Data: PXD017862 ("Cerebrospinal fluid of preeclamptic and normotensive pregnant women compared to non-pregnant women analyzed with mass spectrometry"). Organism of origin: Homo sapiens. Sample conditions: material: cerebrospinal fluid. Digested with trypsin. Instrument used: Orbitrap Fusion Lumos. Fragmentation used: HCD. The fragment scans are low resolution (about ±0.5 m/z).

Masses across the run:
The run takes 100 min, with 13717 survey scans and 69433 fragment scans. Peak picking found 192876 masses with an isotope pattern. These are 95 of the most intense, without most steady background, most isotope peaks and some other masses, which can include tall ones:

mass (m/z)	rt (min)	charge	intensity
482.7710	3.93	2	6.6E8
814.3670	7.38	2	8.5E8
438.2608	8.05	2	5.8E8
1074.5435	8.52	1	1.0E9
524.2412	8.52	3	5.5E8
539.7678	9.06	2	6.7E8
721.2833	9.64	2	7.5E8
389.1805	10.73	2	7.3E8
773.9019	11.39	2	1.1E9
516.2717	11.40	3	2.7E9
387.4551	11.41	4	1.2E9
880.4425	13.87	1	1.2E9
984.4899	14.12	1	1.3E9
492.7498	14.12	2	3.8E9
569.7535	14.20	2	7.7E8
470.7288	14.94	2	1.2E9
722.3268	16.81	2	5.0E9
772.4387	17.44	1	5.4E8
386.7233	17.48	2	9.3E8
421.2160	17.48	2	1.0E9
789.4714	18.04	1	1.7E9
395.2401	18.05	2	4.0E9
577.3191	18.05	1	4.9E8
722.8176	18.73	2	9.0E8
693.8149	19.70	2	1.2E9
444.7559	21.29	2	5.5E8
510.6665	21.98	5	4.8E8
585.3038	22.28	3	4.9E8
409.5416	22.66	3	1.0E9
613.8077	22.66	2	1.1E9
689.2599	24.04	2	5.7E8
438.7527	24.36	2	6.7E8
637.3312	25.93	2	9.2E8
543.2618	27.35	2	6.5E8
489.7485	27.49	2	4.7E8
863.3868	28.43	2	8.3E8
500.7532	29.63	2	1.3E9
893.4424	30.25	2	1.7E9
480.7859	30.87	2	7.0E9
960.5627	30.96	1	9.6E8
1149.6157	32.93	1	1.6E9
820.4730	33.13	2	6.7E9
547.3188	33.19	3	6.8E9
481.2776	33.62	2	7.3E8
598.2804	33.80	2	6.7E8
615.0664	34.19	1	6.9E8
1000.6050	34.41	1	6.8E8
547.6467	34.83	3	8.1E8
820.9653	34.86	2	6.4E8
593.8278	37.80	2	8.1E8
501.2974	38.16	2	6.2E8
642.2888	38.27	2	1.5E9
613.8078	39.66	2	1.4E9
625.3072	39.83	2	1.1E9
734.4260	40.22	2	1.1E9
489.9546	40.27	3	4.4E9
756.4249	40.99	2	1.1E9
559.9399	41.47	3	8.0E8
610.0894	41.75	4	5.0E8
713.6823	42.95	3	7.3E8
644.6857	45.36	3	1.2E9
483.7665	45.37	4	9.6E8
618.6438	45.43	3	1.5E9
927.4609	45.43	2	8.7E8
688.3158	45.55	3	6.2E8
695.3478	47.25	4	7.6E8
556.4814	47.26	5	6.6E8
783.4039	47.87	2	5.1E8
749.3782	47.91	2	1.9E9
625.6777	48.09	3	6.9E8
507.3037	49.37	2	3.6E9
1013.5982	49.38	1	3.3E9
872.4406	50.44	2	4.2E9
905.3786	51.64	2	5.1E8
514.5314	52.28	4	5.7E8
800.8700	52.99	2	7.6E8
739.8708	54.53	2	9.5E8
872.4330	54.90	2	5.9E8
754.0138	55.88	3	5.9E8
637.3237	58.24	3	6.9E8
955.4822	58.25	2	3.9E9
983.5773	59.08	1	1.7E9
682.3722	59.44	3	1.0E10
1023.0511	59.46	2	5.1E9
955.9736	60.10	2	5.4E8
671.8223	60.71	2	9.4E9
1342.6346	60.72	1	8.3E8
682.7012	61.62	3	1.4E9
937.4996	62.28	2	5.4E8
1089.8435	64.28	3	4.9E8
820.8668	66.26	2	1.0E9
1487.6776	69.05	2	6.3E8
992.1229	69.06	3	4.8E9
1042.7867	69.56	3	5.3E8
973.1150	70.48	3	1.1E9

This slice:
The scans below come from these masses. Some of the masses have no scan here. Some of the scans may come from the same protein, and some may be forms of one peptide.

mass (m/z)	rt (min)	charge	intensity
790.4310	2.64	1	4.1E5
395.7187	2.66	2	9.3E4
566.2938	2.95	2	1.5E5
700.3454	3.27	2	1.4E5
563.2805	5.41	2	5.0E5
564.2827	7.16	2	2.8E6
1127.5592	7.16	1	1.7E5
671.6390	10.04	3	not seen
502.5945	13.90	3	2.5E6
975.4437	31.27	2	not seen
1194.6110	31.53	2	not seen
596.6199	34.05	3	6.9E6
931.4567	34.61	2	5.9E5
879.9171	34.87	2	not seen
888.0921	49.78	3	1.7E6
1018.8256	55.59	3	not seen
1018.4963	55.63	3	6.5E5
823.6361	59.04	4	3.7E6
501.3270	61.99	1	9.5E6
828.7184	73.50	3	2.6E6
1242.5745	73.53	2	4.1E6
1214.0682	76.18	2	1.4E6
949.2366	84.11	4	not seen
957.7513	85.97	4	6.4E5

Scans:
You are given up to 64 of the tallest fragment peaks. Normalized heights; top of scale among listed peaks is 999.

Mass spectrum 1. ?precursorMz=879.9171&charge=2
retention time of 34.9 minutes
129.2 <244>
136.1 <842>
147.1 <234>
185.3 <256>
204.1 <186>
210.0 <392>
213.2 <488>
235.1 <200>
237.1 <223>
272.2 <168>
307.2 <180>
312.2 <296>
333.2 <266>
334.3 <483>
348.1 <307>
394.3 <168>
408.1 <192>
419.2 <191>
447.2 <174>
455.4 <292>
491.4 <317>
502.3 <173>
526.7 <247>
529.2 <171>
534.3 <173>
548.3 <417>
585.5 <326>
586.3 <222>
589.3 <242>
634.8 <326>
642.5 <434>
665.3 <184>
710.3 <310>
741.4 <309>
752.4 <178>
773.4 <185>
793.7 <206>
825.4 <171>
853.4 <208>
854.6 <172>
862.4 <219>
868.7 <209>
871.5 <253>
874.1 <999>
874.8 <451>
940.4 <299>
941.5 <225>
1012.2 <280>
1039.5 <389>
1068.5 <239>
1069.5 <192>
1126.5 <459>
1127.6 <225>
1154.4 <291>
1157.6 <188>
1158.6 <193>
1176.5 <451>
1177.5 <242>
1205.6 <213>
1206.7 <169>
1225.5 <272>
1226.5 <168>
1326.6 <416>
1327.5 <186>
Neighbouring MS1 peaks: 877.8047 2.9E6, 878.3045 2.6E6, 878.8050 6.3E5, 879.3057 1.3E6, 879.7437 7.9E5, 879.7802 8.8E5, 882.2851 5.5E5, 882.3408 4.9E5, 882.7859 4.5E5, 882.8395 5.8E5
Peak identities:
mz,ion
129.2,y1-H2O
136.1,Imm-Y
147.1,y1
204.1,y2
307.2,y3
334.3,b3
408.1,y4
534.3,b5
665.3,y7
752.4,y8
853.4,y9
1039.5,y11
1154.4,y12
1225.5,y13
1226.5,y13 M+1
1326.6,y14
1327.5,y14 M+1
Rank 1: LGYVTADGETSGSITCGK (0.99)
Protein: Complement factor H (CFH, P08603)

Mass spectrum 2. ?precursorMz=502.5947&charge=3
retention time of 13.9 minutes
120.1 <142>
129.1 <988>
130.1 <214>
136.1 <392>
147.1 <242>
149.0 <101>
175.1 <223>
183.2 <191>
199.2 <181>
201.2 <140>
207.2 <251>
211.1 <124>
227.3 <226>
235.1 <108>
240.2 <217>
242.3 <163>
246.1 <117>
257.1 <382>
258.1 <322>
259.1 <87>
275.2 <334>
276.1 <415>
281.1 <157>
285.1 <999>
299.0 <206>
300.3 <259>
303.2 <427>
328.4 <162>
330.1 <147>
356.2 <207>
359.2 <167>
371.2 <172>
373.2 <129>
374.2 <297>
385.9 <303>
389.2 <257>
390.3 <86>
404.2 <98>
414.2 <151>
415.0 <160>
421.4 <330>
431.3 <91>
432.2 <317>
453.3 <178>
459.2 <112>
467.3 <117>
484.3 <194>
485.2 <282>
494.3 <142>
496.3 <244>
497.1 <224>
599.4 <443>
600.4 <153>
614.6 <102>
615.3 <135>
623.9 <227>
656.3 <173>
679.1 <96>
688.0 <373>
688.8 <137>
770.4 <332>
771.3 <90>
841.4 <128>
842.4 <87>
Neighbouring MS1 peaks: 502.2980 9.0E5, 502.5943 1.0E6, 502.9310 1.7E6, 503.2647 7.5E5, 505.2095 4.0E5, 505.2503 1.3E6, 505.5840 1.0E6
Peak identities:
mz,ion
129.1,y1-H2O
147.1,y1
240.2,b2-H2O
276.1,y2
330.1,y3-NH3
414.2,b3
485.2,b8 2+
623.9,y11 2+
688.0,y12 2+
Rank 1: EQREAELLTSAEK as its M+2 isotope (0.45); else EAEERSRLWTAR as its M+2 isotope (0.10)
Different peptides fit this precursor.
Protein: Isoform 2 of Mitotic checkpoint serine/threonine-protein kinase BUB1 beta (BUB1B, O60566-2) (or a close relative), if the peptide is right

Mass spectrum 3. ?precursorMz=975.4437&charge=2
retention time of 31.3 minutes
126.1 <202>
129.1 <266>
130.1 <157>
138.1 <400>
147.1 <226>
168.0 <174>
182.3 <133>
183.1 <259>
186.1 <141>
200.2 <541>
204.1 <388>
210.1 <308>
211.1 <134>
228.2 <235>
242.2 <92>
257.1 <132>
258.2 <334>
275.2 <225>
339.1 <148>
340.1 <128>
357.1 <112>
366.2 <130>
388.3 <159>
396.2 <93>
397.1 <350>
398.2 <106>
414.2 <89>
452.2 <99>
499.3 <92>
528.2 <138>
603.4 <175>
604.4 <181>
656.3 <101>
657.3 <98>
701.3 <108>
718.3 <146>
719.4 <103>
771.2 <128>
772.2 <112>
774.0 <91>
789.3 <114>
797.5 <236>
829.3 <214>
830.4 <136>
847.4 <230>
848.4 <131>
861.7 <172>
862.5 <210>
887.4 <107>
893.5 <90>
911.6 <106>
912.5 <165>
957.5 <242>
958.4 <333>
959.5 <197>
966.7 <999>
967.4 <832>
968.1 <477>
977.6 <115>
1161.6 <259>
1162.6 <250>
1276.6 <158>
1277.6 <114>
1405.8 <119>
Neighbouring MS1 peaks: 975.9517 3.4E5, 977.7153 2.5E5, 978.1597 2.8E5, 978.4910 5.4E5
Peak identities:
mz,ion
129.1,y1-H2O
147.1,y1
200.2,a2
210.1,b2-H2O
228.2,b2
257.1,y2-H2O
258.2,y2-NH3
275.2,y2
339.1,b3-H2O
357.1,b3
388.3,y3
396.2,b4-H2O
397.1,b4-NH3
398.2,b4-NH3 M+1
414.2,b4
499.3,y4-H2O
528.2,b5-NH3
604.4,y5
656.3,b6-H2O
771.2,b7-H2O
789.3,b7
797.5,y13 2+
847.4,y7
848.4,y7 M+1
911.6,y15 2+
957.5,y8-H2O
958.4,b8-NH3 or y8-NH3
966.7,prec-H2O 2+
967.4,prec-NH3 2+
1161.6,y9
1276.6,y10
1277.6,y10 M+1
1405.8,y11
Rank 1: QVEGMEDWKQDSQ[Deamidated]LQK (0.85)
Protein: Zinc-alpha-2-glycoprotein (AZGP1, P25311)

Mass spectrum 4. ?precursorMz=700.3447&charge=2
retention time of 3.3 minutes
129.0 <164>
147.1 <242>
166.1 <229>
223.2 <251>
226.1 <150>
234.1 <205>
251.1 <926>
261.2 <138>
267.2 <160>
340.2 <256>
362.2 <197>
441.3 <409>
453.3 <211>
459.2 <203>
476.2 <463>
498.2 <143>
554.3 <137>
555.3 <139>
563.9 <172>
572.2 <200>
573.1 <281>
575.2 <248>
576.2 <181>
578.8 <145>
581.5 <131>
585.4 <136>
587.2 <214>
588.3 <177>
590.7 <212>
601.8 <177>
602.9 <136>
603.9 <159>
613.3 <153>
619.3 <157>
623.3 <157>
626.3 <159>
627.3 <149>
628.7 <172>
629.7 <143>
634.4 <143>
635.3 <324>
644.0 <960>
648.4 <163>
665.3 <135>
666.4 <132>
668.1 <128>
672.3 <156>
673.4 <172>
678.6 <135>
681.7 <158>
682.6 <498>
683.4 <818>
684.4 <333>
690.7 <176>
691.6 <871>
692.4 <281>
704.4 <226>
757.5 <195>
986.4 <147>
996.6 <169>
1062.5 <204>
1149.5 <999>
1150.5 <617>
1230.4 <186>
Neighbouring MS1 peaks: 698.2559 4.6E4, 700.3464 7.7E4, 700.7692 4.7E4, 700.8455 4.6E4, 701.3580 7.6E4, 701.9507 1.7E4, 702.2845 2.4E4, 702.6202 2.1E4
Peak identities:
mz,ion
129.0,y1-H2O
147.1,y1
223.2,a2
251.1,b2
441.3,b8 2+
453.3,b4
644.0,y12 2+
691.6,prec-H2O 2+
704.4,y7
1062.5,y10
1149.5,y11
1150.5,y11 M+1
Rank 1: LHSDQDKGDGSLK (0.99)
Protein: Cadherin-10 (CDH10, Q9Y6N8)

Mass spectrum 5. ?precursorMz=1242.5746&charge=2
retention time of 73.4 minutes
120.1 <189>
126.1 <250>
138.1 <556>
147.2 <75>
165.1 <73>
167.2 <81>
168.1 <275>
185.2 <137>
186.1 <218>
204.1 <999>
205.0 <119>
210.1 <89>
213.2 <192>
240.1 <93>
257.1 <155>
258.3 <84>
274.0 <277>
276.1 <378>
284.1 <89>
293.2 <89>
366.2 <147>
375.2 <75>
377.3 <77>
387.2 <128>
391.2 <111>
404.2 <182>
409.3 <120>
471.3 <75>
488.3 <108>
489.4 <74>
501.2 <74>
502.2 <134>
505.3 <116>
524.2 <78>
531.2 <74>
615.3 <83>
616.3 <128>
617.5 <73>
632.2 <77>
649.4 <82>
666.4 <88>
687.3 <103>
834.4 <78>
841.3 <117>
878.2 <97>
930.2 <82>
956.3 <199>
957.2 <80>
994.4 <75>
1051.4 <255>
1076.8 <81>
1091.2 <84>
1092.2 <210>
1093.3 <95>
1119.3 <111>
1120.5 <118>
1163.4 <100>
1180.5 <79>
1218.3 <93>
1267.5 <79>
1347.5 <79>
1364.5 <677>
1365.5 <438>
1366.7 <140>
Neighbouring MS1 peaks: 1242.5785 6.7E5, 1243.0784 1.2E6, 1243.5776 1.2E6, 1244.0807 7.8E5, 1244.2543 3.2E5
Peak identities:
mz,ion
120.1,Imm-F
147.2,y1
185.2,a2
213.2,b2
391.2,y3-H2O
409.3,y3
471.3,b4-NH3
488.3,b4
524.2,y4
616.3,b5
687.3,y5
834.4,y6
994.4,y7
1051.4,y8
1120.5,b9
1163.4,y9-NH3
1180.5,y9
1267.5,y10
1347.5,y11-NH3
1364.5,y11
1365.5,y11 M+1
Rank 1: LVFQQFDLEPSEGC[Carbamidomethyl]FYDYVK (0.99)
Protein: Complement C1r subcomponent (C1R, P00736)

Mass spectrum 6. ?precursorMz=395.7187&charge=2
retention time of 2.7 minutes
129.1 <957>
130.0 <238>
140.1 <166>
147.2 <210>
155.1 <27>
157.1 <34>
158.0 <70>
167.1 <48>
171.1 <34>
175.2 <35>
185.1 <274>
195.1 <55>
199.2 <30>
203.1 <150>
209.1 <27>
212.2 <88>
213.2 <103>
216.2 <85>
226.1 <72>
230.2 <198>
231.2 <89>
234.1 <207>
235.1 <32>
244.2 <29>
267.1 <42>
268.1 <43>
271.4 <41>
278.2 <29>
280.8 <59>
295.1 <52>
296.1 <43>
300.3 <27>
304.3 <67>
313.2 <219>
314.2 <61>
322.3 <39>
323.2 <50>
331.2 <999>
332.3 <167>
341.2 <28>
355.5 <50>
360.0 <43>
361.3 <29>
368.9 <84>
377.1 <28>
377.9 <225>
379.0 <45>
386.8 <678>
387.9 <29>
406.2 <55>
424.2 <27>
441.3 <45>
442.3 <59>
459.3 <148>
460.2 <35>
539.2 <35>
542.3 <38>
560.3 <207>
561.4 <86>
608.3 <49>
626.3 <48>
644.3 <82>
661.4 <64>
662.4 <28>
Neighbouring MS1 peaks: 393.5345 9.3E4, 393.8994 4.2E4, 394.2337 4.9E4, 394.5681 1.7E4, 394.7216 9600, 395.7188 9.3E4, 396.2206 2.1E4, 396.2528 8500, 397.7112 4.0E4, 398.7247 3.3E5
Peak identities:
mz,ion
129.1,y1-H2O
147.2,y1
203.1,a2
213.2,b2-H2O
216.2,y2-H2O
230.2,y4 2+
234.1,y2
313.2,y3-H2O
331.2,y3
386.8,prec-H2O 2+
441.3,y4-H2O
459.3,y4
539.2,b5-H2O
560.3,y5
561.4,y5 M+1
626.3,b6-H2O
644.3,b6
661.4,y6
662.4,y6 M+1
Rank 1: ETTKPSK (0.99)
Protein: Immunoglobulin lambda-1 light chain (P0DOX8) (or a close relative)

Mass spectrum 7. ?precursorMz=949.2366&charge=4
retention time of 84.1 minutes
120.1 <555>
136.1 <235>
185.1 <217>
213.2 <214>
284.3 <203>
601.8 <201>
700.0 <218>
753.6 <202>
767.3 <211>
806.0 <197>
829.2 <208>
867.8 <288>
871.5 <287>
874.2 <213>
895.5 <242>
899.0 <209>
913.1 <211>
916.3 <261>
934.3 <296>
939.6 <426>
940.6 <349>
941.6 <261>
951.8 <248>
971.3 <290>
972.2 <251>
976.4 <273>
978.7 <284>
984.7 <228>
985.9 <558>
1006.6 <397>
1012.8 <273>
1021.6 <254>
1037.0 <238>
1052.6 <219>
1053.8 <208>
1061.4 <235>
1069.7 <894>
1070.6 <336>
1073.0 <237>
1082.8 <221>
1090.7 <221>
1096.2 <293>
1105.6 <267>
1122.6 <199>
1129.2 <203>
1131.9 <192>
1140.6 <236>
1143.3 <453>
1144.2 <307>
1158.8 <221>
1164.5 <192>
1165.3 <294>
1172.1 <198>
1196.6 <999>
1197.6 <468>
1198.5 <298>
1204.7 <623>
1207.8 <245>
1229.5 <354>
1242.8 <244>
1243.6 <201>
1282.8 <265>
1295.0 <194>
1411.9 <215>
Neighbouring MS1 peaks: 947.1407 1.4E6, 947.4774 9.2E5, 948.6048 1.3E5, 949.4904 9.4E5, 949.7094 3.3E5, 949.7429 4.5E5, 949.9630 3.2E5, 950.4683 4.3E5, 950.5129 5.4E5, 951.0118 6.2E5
Peak identities:
mz,ion
120.1,Imm-F
136.1,Imm-Y
829.2,y14 2+ or b22 3+
913.1,y16 2+
939.6,y7
985.9,b17 2+
1052.6,y8
1069.7,b19 2+
1122.6,y9-NH3
1143.3,b20 2+
1196.6,y10
1197.6,y10 M+1
1207.8,b21 2+
Rank 1: YSLTYIYTGLSKHVEDVPAFQ[Deamidated]ALGSLNDLQFFR (0.25); else YSLTYIYTGLSKHVEDVPAFQALGSLNDLQFFR as its M+1 isotope (0.20); else YSLTYIYTGLSKHVEDVPAFQALGSLNDLQ[Deamidated]FFR (0.10); else YSLTYIYTGLSKHVEDVPAFQALGSLN[Deamidated]DLQFFR (0.05)
Protein: Zinc-alpha-2-glycoprotein (AZGP1, P25311), if the peptide is right

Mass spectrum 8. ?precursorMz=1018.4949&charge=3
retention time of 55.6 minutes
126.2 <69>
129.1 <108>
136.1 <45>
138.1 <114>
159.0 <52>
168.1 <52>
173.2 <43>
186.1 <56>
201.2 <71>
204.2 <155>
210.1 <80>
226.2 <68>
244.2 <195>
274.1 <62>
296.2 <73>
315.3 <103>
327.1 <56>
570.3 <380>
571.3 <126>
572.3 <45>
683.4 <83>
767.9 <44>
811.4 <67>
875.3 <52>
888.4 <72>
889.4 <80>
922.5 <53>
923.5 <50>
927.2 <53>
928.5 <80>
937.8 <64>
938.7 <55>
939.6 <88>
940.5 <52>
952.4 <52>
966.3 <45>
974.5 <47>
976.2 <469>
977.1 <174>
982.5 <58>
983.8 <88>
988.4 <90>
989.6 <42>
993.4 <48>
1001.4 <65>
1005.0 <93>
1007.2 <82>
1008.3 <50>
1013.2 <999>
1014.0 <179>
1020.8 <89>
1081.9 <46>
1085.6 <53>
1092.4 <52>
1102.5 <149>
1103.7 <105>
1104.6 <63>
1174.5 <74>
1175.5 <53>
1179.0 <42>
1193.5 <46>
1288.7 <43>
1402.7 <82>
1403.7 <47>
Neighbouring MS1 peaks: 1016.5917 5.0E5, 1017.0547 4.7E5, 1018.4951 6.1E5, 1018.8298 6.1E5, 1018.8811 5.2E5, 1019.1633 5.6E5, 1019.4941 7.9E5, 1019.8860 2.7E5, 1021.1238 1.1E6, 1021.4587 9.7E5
Peak identities:
mz,ion
129.1,y1-H2O
136.1,Imm-Y
159.0,Imm-W
173.2,a2
201.2,b2
226.2,y2-H2O
244.2,y2
296.2,b3-H2O
315.3,y3
570.3,y6
571.3,y6 M+1
683.4,y7
767.9,b16-H2O 2+
811.4,y8
939.6,y9
940.5,y9 M+1
966.3,b10
976.2,b19 2+
1085.6,y10-NH3
1102.5,y10
1103.7,y10 M+1
1193.5,b12
1288.7,y11
1402.7,y12
1403.7,y12 M+1
Rank 1: VTISC[Carbamidomethyl]SGSSSNIGSNTVNWYQQLPGTAPK (0.90)
Protein: Immunoglobulin lambda variable 1-44 (IGLV1-44, P01699)

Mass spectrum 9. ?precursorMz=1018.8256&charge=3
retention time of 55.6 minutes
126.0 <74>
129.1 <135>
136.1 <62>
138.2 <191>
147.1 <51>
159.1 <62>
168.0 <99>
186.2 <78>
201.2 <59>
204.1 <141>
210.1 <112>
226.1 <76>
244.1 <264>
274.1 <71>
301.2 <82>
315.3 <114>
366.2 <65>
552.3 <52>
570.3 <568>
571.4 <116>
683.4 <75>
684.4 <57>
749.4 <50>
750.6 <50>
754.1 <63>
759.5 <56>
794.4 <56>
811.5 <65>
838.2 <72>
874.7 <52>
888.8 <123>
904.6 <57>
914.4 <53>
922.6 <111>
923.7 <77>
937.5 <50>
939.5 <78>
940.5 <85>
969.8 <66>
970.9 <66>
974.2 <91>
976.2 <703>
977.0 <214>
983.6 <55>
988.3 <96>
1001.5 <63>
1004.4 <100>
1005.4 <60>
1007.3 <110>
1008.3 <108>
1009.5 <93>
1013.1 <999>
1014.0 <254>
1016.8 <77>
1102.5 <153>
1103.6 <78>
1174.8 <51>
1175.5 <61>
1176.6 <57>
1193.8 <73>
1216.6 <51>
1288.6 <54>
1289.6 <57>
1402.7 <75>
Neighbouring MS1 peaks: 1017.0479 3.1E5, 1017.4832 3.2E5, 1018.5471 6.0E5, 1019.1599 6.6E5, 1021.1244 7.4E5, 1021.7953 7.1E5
Peak identities:
mz,ion
129.1,y1-H2O
136.1,Imm-Y
147.1,y1
159.1,Imm-W
201.2,b2
226.1,y2-H2O
244.1,y2
315.3,y3
570.3,y6
571.4,y6 M+1
683.4,y7
794.4,y8-NH3
811.5,y8
939.5,y9
976.2,b19 2+
1102.5,y10
1103.6,y10 M+1
1175.5,b12-H2O
1288.6,y11
1402.7,y12
Rank 1: VTISC[Carbamidomethyl]SGSSSNIGSNTVNWYQQLPGTAPK as its M+1 isotope (0.85)
Protein: Immunoglobulin lambda variable 1-44 (IGLV1-44, P01699)

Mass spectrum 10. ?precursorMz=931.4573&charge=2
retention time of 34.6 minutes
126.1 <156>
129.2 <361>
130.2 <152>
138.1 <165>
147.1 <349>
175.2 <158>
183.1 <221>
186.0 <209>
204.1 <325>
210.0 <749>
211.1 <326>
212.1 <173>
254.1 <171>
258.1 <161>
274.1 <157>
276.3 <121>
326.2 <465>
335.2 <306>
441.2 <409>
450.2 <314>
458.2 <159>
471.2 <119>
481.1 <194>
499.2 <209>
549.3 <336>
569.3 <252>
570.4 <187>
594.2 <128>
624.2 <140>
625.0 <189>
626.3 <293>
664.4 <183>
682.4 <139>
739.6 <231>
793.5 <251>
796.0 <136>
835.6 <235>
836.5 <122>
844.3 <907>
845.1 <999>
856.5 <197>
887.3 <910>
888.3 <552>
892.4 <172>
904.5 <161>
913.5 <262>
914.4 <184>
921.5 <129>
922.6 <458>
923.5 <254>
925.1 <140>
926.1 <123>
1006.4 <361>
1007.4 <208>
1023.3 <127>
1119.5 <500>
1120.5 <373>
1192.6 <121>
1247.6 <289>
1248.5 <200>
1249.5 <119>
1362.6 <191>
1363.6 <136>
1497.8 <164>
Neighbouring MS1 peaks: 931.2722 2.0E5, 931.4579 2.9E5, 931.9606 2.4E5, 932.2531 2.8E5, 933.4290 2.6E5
Peak identities:
mz,ion
129.2,y1-H2O
147.1,y1
175.2,b2
254.1,b3-H2O
335.2,y3
450.2,y4
549.3,y5
664.4,y6
739.6,y13 2+
793.5,y7
796.0,y14 2+
844.3,y15 2+
856.5,b8
892.4,y8
922.6,prec-H2O 2+
1006.4,y9
1007.4,y9 M+1
1119.5,y10
1120.5,y10 M+1
1247.6,y11
1248.5,y11 M+1
1362.6,y12
1363.6,y12 M+1
Rank 1: SSPLDN[Deamidated]KLNVEDVDSTK (0.95)
Protein: Secretogranin-3 (SCG3, Q8WXD2)

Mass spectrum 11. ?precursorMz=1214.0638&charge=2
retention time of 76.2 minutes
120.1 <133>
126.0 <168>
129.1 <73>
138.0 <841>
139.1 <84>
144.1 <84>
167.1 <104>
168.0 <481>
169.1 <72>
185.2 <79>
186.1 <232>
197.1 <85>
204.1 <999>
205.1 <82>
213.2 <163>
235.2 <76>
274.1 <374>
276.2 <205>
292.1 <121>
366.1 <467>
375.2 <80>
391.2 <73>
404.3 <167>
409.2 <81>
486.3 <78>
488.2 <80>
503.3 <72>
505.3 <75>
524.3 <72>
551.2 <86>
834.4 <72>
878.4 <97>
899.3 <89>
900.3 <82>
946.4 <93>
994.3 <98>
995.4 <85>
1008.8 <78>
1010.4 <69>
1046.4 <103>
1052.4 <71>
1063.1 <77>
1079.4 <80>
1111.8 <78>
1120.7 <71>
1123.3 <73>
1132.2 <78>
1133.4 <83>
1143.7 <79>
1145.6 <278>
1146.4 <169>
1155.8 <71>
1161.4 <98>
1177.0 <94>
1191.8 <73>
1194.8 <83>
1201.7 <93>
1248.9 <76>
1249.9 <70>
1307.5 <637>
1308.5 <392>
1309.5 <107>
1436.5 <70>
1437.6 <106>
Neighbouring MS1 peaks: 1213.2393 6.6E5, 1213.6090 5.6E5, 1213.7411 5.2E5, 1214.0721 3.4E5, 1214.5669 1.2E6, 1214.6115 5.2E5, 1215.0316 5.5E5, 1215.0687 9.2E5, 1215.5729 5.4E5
Against scan 5, the neutral mass is about 57.02 Da lighter. Recurring here: that scan's b2, b4, b9, y3, y4 and y6. Moved by the same mass: that scan's y8 to 994.3, y9 to 1123.3, y11 to 1307.5.
Peak identities:
mz,ion
120.1,Imm-F
129.1,y1-H2O
185.2,a2
213.2,b2
391.2,y3-H2O
409.2,y3
488.2,b4
524.3,y4
834.4,y6
878.4,b7
994.3,y8
1120.7,b9
1123.3,y9
1307.5,y11
1308.5,y11 M+1
1436.5,y12
Rank 1: LVFQQFDLEPSEGCFYDYVK (0.90)
Protein: Complement C1r subcomponent (C1R, P00736)

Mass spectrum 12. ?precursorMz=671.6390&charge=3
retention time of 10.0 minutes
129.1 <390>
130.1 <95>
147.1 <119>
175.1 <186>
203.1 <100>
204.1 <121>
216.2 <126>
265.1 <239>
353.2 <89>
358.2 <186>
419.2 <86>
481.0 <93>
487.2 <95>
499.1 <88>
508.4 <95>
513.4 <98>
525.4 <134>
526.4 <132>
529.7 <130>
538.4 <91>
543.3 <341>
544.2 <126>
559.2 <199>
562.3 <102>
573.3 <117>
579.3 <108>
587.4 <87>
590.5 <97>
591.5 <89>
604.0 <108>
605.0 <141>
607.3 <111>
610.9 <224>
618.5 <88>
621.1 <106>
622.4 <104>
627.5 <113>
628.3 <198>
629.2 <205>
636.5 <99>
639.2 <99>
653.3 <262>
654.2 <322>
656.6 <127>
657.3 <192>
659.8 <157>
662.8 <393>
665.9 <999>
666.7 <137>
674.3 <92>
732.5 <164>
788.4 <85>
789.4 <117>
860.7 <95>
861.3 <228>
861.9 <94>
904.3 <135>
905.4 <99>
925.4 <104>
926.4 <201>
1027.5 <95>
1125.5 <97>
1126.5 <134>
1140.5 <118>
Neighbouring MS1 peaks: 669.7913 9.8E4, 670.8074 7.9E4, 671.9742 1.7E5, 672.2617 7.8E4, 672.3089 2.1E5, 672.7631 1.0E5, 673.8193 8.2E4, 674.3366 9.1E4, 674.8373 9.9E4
Peak identities:
mz,ion
129.1,y1-H2O
147.1,y1
204.1,y2
265.1,a2
358.2,y4
419.2,b4-H2O
559.2,y6
610.9,y12 2+
665.9,prec-H2O 3+
674.3,y7
732.5,y14 2+
789.4,y8
861.3,y17 2+
904.3,y9
Rank 1: EYGSLKDSTKDDN[Deamidated]SNPGGK (0.90); else EYGSLKDSTKDDNSN[Deamidated]PGGK (0.10)
The fragments leave the site open.
Protein: Secretogranin-3 (SCG3, Q8WXD2)

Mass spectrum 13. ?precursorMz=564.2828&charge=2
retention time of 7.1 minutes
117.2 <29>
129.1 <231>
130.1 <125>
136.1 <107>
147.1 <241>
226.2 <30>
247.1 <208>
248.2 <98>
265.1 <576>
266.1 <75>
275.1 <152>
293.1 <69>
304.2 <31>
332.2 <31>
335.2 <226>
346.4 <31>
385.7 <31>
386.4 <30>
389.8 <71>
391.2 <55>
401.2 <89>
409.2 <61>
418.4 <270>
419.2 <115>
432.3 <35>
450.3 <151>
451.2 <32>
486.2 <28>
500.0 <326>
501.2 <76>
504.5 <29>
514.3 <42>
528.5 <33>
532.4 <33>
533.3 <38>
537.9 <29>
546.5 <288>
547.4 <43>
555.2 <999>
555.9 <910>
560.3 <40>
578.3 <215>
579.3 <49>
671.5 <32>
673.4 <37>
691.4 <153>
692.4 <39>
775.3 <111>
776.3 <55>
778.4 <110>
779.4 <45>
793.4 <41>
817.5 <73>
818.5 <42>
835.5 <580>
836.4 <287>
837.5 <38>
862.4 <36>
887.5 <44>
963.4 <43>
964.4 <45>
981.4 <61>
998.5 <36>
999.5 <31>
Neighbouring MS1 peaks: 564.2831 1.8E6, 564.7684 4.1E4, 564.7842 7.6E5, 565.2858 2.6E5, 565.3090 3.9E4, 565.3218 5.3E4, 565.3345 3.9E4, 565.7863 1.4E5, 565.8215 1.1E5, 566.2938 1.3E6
Peak identities:
mz,ion
129.1,y1-H2O
136.1,Imm-Y
147.1,y1
248.2,y2
265.1,a2
275.1,b2-H2O
293.1,b2
332.2,b3-H2O
335.2,y3
346.4,y6 2+
389.8,y7 2+
409.2,a4
418.4,y8 2+
450.3,y4
451.2,y4 M+1
500.0,y9 2+
555.2,prec-H2O 2+
560.3,y5-H2O
578.3,y5
579.3,y5 M+1
673.4,y6-H2O
691.4,y6
692.4,y6 M+1
775.3,b7-H2O
778.4,y7
779.4,y7 M+1
793.4,b7
817.5,y8-H2O
835.5,y8
836.4,y8 M+1
862.4,b8-H2O
963.4,b9-H2O
964.4,b9-NH3
981.4,b9
998.5,y9
Rank 1: EYGSLKDSTK (0.99)
Protein: Secretogranin-3 (SCG3, Q8WXD2)

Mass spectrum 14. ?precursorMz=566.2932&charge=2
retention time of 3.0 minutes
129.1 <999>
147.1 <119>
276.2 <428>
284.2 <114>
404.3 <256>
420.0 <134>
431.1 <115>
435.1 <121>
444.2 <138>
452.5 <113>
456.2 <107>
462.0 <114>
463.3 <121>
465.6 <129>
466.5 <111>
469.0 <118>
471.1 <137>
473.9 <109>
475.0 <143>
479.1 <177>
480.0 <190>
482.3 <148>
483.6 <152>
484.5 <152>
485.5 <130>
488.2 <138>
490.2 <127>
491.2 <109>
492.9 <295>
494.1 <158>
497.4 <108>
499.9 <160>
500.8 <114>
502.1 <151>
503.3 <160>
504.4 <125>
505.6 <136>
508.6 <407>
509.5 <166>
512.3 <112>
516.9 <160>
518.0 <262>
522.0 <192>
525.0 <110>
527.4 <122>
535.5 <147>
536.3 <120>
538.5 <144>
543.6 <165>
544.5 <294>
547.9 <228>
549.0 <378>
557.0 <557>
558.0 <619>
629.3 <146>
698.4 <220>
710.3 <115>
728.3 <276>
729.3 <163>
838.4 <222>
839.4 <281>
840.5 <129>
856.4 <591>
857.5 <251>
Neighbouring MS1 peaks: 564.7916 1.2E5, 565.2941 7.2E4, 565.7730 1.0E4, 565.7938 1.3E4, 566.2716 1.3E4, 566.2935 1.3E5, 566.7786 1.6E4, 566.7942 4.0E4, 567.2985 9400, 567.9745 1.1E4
Peak identities:
mz,ion
129.1,y1-H2O
147.1,y1
276.2,b2
284.2,y2
404.3,b3
482.3,y4-H2O
492.9,y8 2+
503.3,b4
557.0,prec-H2O 2+
629.3,y5
728.3,y6
729.3,y6 M+1
838.4,y7-H2O
839.4,y7-NH3
840.5,y7-NH3 M+1
856.4,y7
857.5,y7 M+1
Rank 1: FKQVEESHK (0.99)
Protein: Noelin (OLFM1, Q99784)

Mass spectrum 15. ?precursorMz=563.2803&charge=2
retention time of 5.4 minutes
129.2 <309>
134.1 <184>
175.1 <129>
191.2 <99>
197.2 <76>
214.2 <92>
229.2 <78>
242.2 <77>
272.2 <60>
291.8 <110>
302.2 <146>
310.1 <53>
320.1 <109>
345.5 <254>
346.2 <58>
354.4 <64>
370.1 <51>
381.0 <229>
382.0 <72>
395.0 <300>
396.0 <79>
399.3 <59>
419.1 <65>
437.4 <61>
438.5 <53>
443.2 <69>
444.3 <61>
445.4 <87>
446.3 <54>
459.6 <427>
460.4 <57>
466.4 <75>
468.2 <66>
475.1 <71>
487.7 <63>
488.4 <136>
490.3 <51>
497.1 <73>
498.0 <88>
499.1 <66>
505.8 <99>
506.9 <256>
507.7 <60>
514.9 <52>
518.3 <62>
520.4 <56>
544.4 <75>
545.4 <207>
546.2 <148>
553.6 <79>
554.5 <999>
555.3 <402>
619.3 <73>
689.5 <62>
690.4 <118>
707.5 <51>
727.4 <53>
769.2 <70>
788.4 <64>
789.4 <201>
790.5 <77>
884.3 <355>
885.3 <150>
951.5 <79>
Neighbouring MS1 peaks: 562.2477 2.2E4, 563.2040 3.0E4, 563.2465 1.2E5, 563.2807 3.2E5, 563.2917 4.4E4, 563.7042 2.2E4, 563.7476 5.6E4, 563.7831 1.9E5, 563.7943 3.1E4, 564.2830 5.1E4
Peak identities:
mz,ion
134.1,y1
191.2,y2
214.2,a2
242.2,b2
302.2,y3-H2O
320.1,y3
419.1,y4
554.5,prec-H2O 2+
619.3,b5-NH3
689.5,b6-H2O
690.4,b6-NH3
707.5,b6
788.4,b7-H2O
789.4,b7-NH3
790.5,b7-NH3 M+1
884.3,y8
885.3,y8 M+1
Rank 1: QLKEHAVEGD (0.99)
Protein: Alpha-2-HS-glycoprotein (AHSG, P02765)

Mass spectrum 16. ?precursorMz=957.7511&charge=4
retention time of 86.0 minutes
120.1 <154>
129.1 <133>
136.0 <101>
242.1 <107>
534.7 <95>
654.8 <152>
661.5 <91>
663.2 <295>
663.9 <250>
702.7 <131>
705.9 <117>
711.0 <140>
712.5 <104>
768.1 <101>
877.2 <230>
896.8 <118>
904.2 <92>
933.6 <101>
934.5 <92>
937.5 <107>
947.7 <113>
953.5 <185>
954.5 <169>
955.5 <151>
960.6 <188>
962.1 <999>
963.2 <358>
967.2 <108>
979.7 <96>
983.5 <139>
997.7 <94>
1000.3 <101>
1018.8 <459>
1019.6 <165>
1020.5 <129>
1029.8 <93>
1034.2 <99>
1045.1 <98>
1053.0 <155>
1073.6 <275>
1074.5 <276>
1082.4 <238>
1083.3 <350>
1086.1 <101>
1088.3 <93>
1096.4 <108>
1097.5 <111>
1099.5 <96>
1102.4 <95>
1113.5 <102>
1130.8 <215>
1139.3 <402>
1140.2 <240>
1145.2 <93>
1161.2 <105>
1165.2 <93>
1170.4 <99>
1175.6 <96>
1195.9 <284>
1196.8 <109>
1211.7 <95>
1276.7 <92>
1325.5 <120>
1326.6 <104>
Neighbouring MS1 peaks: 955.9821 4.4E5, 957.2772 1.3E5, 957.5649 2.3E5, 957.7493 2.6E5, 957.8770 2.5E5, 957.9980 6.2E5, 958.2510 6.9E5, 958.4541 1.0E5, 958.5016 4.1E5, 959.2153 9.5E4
Peak identities:
mz,ion
120.1,Imm-F
136.0,Imm-Y
661.5,y7
712.5,y14 2+
877.2,y17 2+
933.6,y18 2+
960.6,y10
962.1,y19 2+
983.5,b8
1018.8,y20 2+
1029.8,b18-H2O 2+
1096.4,b9
1139.3,y22 2+
1161.2,y32 3+
1175.6,y12
1195.9,y23 2+
1276.7,y13
1325.5,b11
1326.6,b11 M+1
Rank 1: FSISRDYNLNDILLQLGIEEAFTSKADLSGITGAR (0.99)
Protein: Alpha-1-antichymotrypsin (SERPINA3, P01011)

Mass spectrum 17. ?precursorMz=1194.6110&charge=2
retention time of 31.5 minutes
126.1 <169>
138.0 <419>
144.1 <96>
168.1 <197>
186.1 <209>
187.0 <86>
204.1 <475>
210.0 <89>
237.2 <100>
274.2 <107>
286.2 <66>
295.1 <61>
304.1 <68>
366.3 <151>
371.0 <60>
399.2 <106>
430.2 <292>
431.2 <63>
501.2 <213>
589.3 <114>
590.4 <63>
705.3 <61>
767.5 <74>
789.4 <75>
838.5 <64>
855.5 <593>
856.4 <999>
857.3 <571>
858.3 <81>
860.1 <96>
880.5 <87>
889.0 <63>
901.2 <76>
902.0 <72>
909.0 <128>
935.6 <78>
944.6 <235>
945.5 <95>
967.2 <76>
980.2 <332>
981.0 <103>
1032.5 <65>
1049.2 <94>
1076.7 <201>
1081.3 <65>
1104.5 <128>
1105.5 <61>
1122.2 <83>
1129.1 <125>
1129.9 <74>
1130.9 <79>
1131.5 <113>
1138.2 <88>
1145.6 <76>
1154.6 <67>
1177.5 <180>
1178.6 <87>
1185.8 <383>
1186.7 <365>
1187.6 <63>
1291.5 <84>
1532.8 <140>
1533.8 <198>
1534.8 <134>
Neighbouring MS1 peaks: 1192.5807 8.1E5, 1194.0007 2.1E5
Peak identities:
mz,ion
210.0,b2-H2O
430.2,y4
431.2,y4 M+1
501.2,y5
838.5,b7-NH3
855.5,b7
889.0,y17 2+
944.6,b17 2+
967.2,y18 2+
980.2,b18 2+
1032.5,b9-NH3
1081.3,y20 2+
1185.8,prec-H2O 2+
1533.8,y15
Rank 1: NILDRQDPPSVVVTSHQ[Deamidated]APGEK (0.50)
Protein: Zinc-alpha-2-glycoprotein (AZGP1, P25311), if the peptide is right

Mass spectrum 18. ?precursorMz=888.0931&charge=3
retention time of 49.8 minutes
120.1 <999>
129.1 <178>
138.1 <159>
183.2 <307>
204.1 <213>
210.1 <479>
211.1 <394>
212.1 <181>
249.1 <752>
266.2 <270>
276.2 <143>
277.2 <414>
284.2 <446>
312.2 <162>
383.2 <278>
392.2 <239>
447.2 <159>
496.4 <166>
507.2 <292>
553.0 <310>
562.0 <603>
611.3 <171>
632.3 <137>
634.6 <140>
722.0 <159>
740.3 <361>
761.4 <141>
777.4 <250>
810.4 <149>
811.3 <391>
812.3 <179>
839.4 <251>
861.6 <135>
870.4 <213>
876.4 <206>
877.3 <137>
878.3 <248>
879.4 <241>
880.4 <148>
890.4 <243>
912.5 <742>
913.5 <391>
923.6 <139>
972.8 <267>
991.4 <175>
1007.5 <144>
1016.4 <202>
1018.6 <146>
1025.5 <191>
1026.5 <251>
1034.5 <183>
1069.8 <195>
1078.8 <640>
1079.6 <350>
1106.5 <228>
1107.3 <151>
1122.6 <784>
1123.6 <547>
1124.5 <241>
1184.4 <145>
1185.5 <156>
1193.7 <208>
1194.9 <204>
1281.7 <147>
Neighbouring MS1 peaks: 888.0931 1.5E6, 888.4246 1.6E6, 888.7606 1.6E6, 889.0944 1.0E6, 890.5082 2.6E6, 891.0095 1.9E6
Peak identities:
mz,ion
120.1,Imm-F
129.1,y1-H2O
249.1,a2
266.2,y2-H2O
277.2,b2
284.2,y2
383.2,y3
392.2,b3
496.4,y4
507.2,b4
562.0,y10 2+
611.3,y5
634.6,b11 2+
740.3,y6
811.3,y7
812.3,y7 M+1
839.4,y23 3+ or b23 3+
912.5,y8
913.5,y8 M+1
972.8,y18 2+
1007.5,y9-H2O
1025.5,y9
1026.5,b9 or b19 2+
1078.8,y20 2+
1122.6,y10
1123.6,y10 M+1
1193.7,y22 2+
Rank 1: FQ[Deamidated]DDPDGLHQLDGTPLTAEDIVHK (0.95)
Protein: Secretogranin-3 (SCG3, Q8WXD2)

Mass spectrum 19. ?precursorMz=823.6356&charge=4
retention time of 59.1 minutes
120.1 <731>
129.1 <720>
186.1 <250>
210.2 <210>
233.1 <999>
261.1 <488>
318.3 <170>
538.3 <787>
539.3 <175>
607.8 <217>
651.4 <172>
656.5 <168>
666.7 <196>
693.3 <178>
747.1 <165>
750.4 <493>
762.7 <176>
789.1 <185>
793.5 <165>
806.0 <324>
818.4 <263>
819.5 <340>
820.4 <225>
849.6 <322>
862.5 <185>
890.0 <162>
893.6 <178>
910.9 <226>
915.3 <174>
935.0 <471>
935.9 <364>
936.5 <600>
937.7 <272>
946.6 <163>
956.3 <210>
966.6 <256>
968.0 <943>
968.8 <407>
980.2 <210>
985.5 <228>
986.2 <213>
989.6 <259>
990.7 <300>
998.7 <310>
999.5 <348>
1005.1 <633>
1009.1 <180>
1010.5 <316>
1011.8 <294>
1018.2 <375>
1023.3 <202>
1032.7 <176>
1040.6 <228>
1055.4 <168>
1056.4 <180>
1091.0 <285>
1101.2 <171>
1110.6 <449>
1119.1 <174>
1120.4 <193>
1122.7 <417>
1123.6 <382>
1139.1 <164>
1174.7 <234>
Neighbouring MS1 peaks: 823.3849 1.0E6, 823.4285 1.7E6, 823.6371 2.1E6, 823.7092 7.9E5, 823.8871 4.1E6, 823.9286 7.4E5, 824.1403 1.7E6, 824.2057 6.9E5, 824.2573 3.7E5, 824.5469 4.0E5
Peak identities:
mz,ion
120.1,Imm-F
129.1,y1-H2O
186.1,y2-H2O
233.1,a2
261.1,b2
318.3,y3
793.5,y7
862.5,b7
Rank 1: FLEPFDIDDHQQVHC[Carbamidomethyl]PYDQLQIYANGK as its M+1 isotope (0.25)
Protein: Complement C1r subcomponent (C1R, P00736), if the peptide is right

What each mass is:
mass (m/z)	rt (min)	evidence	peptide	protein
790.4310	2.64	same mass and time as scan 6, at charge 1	ETTKPSK	Immunoglobulin lambda-1 light chain (P0DOX8) (or a close relative)
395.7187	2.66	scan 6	ETTKPSK	Immunoglobulin lambda-1 light chain (P0DOX8) (or a close relative)
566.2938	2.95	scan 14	FKQVEESHK	OLFM1
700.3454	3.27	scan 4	LHSDQDKGDGSLK	CDH10
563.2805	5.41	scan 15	QLKEHAVEGD	AHSG
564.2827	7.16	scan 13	EYGSLKDSTK	SCG3
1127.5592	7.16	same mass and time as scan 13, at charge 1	EYGSLKDSTK	SCG3
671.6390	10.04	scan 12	EYGSLKDSTKDDN[Deamidated]SNPGGK (site uncertain)	SCG3
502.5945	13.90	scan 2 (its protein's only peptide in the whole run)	EQREAELLTSAEK as its M+2 isotope (only a guess)	BUB1B (or a close relative), if the peptide is right (rests on one peptide)
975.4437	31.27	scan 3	QVEGMEDWKQDSQ[Deamidated]LQK	AZGP1
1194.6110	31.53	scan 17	NILDRQDPPSVVVTSHQ[Deamidated]APGEK (only a guess)	AZGP1, if the peptide is right
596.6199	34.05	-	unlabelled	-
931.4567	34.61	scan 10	SSPLDN[Deamidated]KLNVEDVDSTK	SCG3
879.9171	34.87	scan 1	LGYVTADGETSGSITCGK	CFH
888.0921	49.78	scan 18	FQ[Deamidated]DDPDGLHQLDGTPLTAEDIVHK	SCG3
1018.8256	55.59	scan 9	VTISC[Carbamidomethyl]SGSSSNIGSNTVNWYQQLPGTAPK as its M+1 isotope	IGLV1-44
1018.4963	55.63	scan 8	VTISC[Carbamidomethyl]SGSSSNIGSNTVNWYQQLPGTAPK	IGLV1-44
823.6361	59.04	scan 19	FLEPFDIDDHQQVHC[Carbamidomethyl]PYDQLQIYANGK as its M+1 isotope (only a guess)	C1R, if the peptide is right
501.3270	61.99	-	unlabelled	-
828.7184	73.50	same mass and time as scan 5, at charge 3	LVFQQFDLEPSEGC[Carbamidomethyl]FYDYVK	C1R
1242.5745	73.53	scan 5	LVFQQFDLEPSEGC[Carbamidomethyl]FYDYVK	C1R
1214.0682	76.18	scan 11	LVFQQFDLEPSEGCFYDYVK	C1R
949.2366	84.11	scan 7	YSLTYIYTGLSKHVEDVPAFQ[Deamidated]ALGSLNDLQFFR (only a guess)	AZGP1, if the peptide is right
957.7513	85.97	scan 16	FSISRDYNLNDILLQLGIEEAFTSKADLSGITGAR	SERPINA3

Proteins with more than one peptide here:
- Scans 10, 12, 13 and 18: 4 peptides of Secretogranin-3 (SCG3, Q8WXD2). These scans cover residues 96-112, 131-154 and 379-397 of its 468 residues.